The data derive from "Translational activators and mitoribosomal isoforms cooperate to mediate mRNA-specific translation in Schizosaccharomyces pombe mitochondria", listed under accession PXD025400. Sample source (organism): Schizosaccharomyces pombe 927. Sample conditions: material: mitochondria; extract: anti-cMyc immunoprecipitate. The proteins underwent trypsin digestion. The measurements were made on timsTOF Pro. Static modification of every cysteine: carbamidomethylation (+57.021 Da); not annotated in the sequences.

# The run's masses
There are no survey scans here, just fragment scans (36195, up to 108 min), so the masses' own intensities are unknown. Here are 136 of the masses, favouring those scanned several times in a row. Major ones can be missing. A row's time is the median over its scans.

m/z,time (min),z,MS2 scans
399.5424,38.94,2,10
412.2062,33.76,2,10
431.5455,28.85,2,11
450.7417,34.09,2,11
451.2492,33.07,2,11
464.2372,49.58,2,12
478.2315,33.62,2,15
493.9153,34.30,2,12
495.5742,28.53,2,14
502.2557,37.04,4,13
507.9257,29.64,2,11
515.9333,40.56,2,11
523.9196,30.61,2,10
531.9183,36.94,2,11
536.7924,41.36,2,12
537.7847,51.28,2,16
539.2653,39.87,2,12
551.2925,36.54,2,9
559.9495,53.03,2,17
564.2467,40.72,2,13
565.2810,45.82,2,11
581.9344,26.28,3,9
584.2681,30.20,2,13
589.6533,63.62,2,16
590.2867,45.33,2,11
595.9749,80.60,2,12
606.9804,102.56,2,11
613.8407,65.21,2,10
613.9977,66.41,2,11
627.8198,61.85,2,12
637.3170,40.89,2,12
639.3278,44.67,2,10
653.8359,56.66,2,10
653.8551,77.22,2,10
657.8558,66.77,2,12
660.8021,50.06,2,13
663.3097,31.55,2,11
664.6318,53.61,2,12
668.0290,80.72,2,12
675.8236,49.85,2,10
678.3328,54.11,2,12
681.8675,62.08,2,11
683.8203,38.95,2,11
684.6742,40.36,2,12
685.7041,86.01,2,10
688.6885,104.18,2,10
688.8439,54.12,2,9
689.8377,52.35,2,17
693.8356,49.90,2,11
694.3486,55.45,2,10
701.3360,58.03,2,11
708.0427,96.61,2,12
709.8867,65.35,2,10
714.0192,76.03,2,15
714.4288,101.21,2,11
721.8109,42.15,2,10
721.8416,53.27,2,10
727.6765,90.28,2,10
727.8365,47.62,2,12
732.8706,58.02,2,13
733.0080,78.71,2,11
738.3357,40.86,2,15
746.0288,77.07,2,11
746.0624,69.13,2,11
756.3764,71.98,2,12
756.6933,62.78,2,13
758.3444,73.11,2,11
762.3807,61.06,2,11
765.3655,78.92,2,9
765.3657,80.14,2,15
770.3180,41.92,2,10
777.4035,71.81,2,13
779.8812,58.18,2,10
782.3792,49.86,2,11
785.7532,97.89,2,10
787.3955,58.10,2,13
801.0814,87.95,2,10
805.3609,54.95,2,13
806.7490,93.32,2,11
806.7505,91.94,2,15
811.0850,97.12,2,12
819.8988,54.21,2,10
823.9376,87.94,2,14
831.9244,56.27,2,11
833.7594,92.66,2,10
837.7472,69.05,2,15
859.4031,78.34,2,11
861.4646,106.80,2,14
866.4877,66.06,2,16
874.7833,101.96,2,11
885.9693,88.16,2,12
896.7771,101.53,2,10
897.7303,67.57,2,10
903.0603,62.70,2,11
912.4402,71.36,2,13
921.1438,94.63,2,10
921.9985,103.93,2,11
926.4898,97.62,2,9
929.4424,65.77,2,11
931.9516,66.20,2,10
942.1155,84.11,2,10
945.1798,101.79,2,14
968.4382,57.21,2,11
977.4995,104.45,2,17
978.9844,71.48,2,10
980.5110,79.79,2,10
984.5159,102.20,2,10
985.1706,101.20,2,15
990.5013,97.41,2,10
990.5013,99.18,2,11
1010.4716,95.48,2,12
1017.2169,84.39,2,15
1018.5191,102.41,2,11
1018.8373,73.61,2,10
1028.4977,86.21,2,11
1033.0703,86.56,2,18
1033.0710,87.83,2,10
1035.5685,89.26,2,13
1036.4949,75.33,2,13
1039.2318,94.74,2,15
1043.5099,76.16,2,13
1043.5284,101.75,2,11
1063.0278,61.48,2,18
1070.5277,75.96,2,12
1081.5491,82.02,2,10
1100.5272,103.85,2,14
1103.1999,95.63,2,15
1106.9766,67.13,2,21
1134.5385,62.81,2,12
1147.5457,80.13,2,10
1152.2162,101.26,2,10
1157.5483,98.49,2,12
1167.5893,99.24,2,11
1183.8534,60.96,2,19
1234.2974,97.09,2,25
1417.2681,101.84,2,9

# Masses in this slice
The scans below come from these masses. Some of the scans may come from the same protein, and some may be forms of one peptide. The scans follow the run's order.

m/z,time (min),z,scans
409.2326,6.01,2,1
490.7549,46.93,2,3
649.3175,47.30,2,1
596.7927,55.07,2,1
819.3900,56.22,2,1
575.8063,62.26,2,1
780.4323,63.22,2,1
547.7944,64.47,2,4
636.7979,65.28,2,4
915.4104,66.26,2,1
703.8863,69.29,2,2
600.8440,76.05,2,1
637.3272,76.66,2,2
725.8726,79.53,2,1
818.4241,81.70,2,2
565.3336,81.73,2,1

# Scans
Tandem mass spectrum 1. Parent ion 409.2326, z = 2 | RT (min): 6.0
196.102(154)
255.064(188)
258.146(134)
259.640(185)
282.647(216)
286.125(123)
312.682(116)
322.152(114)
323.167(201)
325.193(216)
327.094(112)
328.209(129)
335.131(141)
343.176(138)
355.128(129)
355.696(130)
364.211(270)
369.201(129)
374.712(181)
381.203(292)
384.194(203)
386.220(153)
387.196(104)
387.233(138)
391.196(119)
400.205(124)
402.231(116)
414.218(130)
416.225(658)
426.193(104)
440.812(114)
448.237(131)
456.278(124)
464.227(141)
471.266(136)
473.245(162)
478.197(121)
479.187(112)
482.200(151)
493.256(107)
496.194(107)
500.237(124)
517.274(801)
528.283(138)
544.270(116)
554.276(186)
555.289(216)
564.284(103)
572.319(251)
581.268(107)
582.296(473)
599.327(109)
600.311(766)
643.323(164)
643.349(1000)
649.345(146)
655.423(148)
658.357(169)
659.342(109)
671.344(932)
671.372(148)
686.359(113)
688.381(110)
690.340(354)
Annotated peaks: y5 = 493.256; y6 = 564.284; y6^2+ = 282.647; b3 = 325.193; b6 = 600.311; b7 = 671.344; y7-H2O = 643.349; b6-H2O = 582.296
ID: RPASSTAK
Estimated confidence: highly likely
Competing matches: none

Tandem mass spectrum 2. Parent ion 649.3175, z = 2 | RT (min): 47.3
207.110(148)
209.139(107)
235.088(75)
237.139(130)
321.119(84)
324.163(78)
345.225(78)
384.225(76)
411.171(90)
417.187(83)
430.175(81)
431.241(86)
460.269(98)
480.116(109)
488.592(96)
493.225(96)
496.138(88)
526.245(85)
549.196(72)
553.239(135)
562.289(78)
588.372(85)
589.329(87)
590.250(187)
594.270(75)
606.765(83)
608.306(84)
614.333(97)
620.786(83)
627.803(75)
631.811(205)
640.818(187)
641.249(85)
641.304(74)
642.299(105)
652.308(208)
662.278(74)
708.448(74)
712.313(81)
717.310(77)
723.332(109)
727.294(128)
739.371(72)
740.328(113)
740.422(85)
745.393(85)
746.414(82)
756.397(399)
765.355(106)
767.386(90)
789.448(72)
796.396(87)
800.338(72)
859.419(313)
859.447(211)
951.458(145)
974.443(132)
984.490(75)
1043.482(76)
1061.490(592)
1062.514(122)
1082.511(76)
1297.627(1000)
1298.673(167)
Annotated peaks: y6 = 745.393; y7 = 859.447; y9 = 1061.490; b2 = 237.139; b3 = 324.163; b5 = 553.239; b6 = 652.308; y9-H2O = 1043.482; a2 = 209.139; precursor = 1297.627
ID: HVSDNVWEGVR
Estimated confidence: almost certain
Competing matches: none

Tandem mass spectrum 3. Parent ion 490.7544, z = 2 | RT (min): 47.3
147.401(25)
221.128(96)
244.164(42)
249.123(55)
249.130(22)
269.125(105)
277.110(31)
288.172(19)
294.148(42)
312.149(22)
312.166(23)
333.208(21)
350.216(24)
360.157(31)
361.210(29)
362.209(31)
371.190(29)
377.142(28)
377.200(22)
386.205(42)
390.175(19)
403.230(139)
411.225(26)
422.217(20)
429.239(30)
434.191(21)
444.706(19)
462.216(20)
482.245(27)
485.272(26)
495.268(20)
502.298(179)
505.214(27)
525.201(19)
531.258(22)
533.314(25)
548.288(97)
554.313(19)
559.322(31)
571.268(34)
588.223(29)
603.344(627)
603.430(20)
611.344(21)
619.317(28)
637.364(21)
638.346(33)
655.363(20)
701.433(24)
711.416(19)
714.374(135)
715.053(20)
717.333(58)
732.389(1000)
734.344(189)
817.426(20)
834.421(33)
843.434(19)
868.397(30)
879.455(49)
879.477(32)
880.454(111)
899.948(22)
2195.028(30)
Annotated peaks: y3 = 403.230; y4 = 502.298; y5 = 603.344; y6 = 732.389; y7 = 879.455; b2 = 249.123; y3-NH3 = 386.205; y4-NH3 = 485.272; y6-H2O = 714.374; b3-H2O = 360.157; a2 = 221.128; precursor-NH3^2+ = 482.245
ID: TFETVVER
Estimated confidence: almost certain
Competing matches: none

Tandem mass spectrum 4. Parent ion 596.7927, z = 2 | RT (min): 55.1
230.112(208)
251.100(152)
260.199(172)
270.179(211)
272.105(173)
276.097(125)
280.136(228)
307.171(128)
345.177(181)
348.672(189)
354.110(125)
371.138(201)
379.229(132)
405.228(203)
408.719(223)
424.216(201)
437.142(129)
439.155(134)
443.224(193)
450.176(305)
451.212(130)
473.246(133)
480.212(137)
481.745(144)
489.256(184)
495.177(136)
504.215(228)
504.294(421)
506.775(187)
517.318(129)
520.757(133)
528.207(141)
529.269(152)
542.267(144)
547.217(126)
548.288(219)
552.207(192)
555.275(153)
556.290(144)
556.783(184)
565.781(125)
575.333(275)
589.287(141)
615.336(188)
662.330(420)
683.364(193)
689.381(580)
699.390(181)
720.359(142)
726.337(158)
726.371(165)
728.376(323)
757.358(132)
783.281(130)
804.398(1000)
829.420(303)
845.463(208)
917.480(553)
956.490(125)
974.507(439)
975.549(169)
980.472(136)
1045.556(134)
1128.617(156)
Annotated peaks: y3 = 405.228; y4 = 504.294; y5 = 575.333; y6 = 689.381; y7 = 804.398; y8 = 917.480; y9 = 974.507; y10 = 1045.556; b3 = 276.097; b5 = 504.215; y9-H2O = 956.490
ID: M(+15.99)AGLDNAVMVR
Estimated confidence: almost certain
Competing matches: none

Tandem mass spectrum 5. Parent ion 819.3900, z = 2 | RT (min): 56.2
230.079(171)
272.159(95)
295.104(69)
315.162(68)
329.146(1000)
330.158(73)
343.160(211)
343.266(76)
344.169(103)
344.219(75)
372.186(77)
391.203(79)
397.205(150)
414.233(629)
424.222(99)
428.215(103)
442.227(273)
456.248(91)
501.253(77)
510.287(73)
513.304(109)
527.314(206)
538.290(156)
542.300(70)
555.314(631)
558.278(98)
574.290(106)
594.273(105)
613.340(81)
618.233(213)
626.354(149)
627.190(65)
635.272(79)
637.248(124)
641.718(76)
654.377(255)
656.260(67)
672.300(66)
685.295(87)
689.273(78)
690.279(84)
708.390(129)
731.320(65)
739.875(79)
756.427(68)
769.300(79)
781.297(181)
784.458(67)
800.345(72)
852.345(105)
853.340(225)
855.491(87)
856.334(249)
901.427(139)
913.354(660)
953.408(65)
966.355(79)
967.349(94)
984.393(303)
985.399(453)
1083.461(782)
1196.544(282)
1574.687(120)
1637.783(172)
Annotated peaks: y6 = 769.300; y7 = 856.334; y8 = 913.354; y9 = 984.393; y10 = 1083.461; y11 = 1196.544; b3 = 329.146; b4 = 442.227; b5 = 555.314; b6 = 654.377; b4-H2O = 424.222; b5-NH3 = 538.290; b7-NH3 = 708.390; a4 = 414.233; internal-ND = 230.079; internal-NDI = 343.160; internal-NDII = 456.248
ID: VNDIIVAGSKDDDYN
Estimated confidence: almost certain
Competing matches: none

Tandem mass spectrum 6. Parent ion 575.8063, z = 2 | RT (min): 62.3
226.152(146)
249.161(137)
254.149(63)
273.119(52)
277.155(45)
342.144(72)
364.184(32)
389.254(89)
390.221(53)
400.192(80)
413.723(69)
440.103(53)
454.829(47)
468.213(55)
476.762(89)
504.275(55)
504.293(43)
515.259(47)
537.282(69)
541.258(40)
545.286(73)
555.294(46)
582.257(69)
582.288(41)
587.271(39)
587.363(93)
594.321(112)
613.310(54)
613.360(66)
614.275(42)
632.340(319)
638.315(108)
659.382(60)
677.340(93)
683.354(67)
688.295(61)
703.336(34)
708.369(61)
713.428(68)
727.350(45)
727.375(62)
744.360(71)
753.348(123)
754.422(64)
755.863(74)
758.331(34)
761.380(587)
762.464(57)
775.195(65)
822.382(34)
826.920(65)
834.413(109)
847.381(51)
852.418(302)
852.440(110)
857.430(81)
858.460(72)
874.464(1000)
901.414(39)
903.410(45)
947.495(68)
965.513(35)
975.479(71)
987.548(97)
Annotated peaks: y3 = 389.254; y4 = 504.275; y5 = 632.340; y6 = 761.380; y7 = 874.464; y8 = 987.548; b2 = 277.155; b6-H2O = 744.360; a2 = 249.161
ID: YLLEQDLTR
Estimated confidence: almost certain
Competing matches: none

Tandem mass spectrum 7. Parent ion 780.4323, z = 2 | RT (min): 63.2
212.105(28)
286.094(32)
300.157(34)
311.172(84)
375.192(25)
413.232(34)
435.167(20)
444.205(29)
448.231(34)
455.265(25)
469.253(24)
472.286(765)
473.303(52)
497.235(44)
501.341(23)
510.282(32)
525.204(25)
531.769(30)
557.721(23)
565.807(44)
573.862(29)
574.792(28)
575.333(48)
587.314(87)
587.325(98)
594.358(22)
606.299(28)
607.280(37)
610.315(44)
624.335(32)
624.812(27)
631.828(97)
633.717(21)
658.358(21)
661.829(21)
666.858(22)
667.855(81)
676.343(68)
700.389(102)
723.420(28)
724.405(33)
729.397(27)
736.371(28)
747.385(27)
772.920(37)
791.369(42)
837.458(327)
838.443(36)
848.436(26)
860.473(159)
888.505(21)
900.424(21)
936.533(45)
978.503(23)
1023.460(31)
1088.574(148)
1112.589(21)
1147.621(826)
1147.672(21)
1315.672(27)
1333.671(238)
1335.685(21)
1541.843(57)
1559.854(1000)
Annotated peaks: y4 = 472.286; y5 = 587.314; y6 = 700.389; y7 = 837.458; y8 = 936.533; y10 = 1147.621; y11^2+ = 631.828; y12 = 1333.671; b4 = 413.232; b5 = 510.282; b6 = 624.335; b8 = 860.473; b10 = 1088.574; y4-NH3 = 455.265; y10-NH3^2+ = 565.807; y12-H2O = 1315.672; precursor = 1559.854; internal-PN = 212.105; internal-LAD = 300.157; internal-PNV = 311.172; internal-PNVH = 448.231; internal-PNVHID = 676.343
ID: LLADPNVHIDPTVR
Estimated confidence: almost certain
Competing matches: none

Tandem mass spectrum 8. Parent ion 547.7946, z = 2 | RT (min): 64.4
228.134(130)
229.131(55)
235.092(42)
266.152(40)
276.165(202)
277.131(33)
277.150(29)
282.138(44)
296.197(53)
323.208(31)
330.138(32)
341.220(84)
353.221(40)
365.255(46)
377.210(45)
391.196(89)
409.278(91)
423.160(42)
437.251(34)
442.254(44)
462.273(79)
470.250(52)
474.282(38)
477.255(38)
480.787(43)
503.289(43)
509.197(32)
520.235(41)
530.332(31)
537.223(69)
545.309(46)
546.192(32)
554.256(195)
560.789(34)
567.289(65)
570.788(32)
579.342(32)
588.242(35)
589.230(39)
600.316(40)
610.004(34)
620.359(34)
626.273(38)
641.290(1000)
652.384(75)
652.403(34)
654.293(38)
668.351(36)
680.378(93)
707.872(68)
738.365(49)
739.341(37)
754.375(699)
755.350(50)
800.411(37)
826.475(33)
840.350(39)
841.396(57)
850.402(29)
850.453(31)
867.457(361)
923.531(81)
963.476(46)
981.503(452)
Annotated peaks: y2 = 276.165; y3 = 391.196; y4 = 554.256; y5 = 641.290; y6 = 754.375; y7 = 867.457; y8 = 981.503; b2 = 228.134; b3 = 341.220; y4-NH3 = 537.223; y8-H2O = 963.476; b3-H2O = 323.208
ID: INLLSYDTR
Estimated confidence: almost certain
Competing matches: none

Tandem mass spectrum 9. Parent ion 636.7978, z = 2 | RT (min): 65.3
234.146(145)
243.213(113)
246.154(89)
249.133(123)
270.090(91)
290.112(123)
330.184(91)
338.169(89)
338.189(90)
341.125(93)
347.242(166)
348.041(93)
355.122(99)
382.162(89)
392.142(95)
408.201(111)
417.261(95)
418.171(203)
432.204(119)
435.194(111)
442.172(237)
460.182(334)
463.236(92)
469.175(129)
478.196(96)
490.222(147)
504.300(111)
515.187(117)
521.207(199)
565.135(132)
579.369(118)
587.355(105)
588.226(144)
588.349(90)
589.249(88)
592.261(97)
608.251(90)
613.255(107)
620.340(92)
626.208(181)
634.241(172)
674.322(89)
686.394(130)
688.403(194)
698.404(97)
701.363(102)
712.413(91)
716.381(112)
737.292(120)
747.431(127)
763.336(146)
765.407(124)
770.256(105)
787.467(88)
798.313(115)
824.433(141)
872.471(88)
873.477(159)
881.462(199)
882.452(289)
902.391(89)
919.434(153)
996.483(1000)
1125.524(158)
Annotated peaks: y2 = 234.146; y6 = 824.433; y7 = 881.462; y8 = 996.483; y9 = 1125.524; b6 = 798.313; y5-H2O = 620.340
ID: FEDGWYQISK
Estimated confidence: almost certain
Competing matches: none

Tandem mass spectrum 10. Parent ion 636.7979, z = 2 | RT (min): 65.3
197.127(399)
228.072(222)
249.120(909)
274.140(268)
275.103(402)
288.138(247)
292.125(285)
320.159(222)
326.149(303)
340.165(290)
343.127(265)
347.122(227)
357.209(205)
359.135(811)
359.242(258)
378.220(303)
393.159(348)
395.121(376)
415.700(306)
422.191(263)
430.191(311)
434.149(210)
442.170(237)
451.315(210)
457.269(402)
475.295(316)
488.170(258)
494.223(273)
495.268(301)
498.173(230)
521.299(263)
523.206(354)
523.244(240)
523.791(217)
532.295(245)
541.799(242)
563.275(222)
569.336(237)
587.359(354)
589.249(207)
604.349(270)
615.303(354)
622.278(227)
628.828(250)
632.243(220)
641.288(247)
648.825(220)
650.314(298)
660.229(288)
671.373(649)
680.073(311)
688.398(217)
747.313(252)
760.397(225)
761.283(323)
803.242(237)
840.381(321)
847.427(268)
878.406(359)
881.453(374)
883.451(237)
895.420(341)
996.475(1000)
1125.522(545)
The same precursor as scan 9 and at about the same time. Recurring here: scan 9's y7, y8 and y9.
Annotated peaks: y4 = 475.295; y7 = 881.453; y8 = 996.475; y9 = 1125.522; y9^2+ = 563.275; y4-H2O = 457.269; a2 = 249.120
ID: FEDGWYQISK
Estimated confidence: highly likely
Competing matches: none

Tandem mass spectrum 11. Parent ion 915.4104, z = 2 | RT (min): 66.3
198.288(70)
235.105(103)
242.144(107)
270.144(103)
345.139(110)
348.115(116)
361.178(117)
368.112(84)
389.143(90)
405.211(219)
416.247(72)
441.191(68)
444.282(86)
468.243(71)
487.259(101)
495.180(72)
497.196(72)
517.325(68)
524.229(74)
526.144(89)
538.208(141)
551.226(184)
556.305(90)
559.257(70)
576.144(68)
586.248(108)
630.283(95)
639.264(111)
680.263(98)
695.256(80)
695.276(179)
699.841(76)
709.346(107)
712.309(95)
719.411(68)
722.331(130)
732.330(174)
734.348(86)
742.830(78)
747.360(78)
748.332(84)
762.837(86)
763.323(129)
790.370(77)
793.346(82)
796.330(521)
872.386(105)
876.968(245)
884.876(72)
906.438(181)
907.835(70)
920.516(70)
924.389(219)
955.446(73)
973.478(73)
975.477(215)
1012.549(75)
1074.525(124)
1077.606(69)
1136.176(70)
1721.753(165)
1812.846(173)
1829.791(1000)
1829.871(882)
Annotated peaks: y4 = 551.226; y6 = 695.276; y7 = 796.330; y8 = 924.389; b2 = 235.105; b4 = 405.211; b7 = 793.346; b8 = 906.438; y7-CH4SO = 732.330
ID: AYLGIDCLQTGSNDM(+15.99)R
Estimated confidence: highly likely
Competing matches: none

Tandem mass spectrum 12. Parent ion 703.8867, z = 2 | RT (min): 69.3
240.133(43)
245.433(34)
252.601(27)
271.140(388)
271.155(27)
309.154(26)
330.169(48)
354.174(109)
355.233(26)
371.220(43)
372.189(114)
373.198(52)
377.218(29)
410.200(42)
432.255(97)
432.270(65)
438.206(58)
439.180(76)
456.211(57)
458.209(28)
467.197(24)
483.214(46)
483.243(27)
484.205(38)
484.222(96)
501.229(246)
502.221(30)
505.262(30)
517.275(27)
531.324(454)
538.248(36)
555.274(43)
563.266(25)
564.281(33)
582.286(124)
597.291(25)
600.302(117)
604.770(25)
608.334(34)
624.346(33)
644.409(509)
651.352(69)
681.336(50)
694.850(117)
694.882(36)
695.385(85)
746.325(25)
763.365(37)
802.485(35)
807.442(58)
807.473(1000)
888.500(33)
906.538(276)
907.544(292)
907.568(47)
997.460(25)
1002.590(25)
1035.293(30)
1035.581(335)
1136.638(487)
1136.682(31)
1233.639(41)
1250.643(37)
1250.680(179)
Annotated peaks: -
ID: no confident match

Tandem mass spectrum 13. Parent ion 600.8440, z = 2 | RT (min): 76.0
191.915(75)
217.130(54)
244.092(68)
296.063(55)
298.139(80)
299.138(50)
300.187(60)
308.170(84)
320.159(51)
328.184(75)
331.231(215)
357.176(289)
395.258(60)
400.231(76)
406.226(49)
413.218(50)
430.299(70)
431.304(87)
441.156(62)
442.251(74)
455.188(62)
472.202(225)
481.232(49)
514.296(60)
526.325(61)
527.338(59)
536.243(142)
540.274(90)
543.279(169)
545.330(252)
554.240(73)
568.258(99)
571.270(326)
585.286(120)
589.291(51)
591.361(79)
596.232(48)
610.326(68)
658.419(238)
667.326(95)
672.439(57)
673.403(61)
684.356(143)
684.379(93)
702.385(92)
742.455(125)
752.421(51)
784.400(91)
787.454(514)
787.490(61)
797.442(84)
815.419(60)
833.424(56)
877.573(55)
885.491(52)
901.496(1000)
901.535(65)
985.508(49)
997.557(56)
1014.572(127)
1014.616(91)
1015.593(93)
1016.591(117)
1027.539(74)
Annotated peaks: y3 = 331.231; y4 = 430.299; y5 = 545.330; y6 = 658.419; y7 = 787.454; y8 = 901.496; y9 = 1014.572; b3 = 300.187; b5 = 543.279; y8-H2O^2+ = 442.251; y9-NH3 = 997.557; internal-LDV = 328.184; internal-INE = 357.176; internal-NELD = 472.202
ID: SVINELDVIAK
Estimated confidence: almost certain
Competing matches: none

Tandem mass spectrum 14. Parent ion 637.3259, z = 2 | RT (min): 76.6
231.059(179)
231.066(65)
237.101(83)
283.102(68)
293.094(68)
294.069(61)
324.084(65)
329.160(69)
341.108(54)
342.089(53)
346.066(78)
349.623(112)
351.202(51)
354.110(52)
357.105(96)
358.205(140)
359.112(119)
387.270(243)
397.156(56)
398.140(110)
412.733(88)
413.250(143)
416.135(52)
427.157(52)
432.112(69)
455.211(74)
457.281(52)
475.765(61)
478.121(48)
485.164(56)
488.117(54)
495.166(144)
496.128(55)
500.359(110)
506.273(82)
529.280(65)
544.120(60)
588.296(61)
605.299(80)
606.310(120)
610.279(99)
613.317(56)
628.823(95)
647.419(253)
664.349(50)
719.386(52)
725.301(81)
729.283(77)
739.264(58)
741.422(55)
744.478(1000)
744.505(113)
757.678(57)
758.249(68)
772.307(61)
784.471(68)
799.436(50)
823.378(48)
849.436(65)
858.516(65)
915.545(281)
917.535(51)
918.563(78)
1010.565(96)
Annotated peaks: y3 = 387.270; y4 = 500.359; y5 = 647.419; y6 = 744.478; y7 = 858.516; y8 = 915.545; b2 = 231.059; b4 = 416.135; b3-H2O = 341.108; b3-NH3 = 342.089; precursor-NH3^2+ = 628.823
ID: DDQGNPFILVR
Estimated confidence: almost certain
Competing matches: none

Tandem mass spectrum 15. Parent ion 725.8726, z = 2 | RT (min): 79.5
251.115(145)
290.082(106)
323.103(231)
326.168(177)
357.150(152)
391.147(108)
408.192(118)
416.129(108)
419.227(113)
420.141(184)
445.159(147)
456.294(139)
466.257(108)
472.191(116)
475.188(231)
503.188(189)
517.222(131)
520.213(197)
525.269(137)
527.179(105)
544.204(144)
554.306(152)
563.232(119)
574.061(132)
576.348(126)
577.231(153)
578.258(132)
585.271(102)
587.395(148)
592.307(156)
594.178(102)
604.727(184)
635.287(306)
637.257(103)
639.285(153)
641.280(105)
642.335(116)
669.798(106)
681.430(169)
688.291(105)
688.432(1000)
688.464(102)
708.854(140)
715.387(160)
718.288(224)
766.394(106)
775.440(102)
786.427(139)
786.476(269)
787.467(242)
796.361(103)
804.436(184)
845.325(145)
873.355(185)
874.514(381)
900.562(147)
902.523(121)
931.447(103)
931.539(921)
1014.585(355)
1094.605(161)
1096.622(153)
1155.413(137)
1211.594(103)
Annotated peaks: y5 = 587.395; y6 = 688.432; y7 = 874.514; y8 = 931.539; y9 = 1094.605; b4 = 357.150; b5 = 520.213; b6 = 577.231; b5-NH3 = 503.188
ID: GANNYGWTSILVR
Estimated confidence: highly likely
Competing matches: none

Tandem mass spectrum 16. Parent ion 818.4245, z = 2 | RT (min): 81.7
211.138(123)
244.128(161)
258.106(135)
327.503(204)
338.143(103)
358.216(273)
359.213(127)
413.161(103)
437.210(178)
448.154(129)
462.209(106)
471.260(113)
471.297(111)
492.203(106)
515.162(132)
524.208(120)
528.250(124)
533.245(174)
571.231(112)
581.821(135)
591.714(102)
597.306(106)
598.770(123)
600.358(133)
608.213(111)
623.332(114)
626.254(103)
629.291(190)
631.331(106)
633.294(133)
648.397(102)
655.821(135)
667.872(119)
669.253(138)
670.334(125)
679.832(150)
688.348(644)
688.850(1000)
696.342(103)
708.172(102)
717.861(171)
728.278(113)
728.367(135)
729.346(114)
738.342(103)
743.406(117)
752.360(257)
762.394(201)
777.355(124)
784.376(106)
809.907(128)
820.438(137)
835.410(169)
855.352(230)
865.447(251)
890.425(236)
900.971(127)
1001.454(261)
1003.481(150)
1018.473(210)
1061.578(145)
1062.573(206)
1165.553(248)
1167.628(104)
Annotated peaks: y5 = 633.294; y8 = 890.425; y9 = 1018.473; y10 = 1165.553; y12^2+ = 688.348; b3 = 358.216; b4 = 471.297; y6-H2O = 728.367; y6-NH3 = 729.346; y9-NH3 = 1001.454; y12-NH3^2+ = 679.832; b5-H2O = 600.358; precursor-NH3^2+ = 809.907; y12^2+ isotope = 688.850
ID: LFPLFQGSINENEK
Estimated confidence: highly likely
Competing matches: none

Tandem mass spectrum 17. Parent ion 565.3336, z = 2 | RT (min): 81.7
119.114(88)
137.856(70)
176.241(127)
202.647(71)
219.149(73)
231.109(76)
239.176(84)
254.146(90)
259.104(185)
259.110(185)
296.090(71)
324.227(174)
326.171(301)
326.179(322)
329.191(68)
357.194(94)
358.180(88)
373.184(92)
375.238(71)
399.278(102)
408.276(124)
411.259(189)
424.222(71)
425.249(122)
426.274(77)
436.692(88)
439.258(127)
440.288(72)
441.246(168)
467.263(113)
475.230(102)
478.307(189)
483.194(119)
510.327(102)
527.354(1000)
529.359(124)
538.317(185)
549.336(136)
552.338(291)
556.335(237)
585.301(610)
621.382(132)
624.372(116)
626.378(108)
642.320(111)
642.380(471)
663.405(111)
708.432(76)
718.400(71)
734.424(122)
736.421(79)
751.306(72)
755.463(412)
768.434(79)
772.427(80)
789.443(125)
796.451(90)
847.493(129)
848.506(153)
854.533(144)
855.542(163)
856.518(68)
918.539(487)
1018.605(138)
Annotated peaks: y5 = 527.354; y6 = 642.380; y7 = 755.463; y8 = 854.533; y5-NH3 = 510.327; y6-H2O = 624.372; b2-NH3 = 259.110; b3-H2O = 357.194; b3-NH3 = 358.180; b5-H2O = 585.301; precursor-H2O^2+ = 556.335; internal-PLI = 324.227; internal-IDP = 326.171; internal-IDPL = 439.258
ID: QFVIDPLIGK
Estimated confidence: highly likely
Competing matches: none

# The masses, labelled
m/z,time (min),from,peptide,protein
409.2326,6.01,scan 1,RPASSTAK,SPBC83.10
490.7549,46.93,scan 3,TFETVVER,SPBC83.10
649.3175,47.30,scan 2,HVSDNVWEGVR,crd1
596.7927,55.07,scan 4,M(+15.99)AGLDNAVMVR,cct5
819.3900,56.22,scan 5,VNDIIVAGSKDDDYN,cct5
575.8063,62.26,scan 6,YLLEQDLTR,cog5
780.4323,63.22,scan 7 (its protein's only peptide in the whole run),LLADPNVHIDPTVR,SPCC417.16 (rests on one peptide)
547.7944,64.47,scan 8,INLLSYDTR,SPBC83.10
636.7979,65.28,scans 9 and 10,FEDGWYQISK,cog5
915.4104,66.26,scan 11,AYLGIDCLQTGSNDM(+15.99)R,cct5
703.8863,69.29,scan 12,unknown,-
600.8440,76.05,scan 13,SVINELDVIAK,crd1
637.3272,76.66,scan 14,DDQGNPFILVR,cct5
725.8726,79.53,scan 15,GANNYGWTSILVR,crd1
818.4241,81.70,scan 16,LFPLFQGSINENEK,cog5
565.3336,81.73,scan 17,QFVIDPLIGK,cct5

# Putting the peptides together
- Scans 1, 3 and 8: 3 peptides of UPF0620 protein C83.10 (SPBC83.10, O94694). These scans cover residues 39-47, 56-63 and 111-118 of its 189 residues.
- Scans 2, 13 and 15: 3 peptides of Cardiolipin synthase (CMP-forming) / mitochondrial hydrolase fusion protein (crd1, O13899). These scans cover residues 142-152, 311-323 and 339-349 of its 595 residues.
- Scans 4, 5, 11, 14 and 17: 5 peptides of T-complex protein 1 subunit epsilon (cct5, Q9UTM4). These scans cover residues 1-22, 489-504, 506-515 and 532-546 of its 546 residues.
- Scans 6, 9, 10 and 16: 3 peptides of Conserved oligomeric Golgi complex subunit 5 (cog5, O42962). These scans cover residues 139-152, 233-241 and 285-294 of its 411 residues.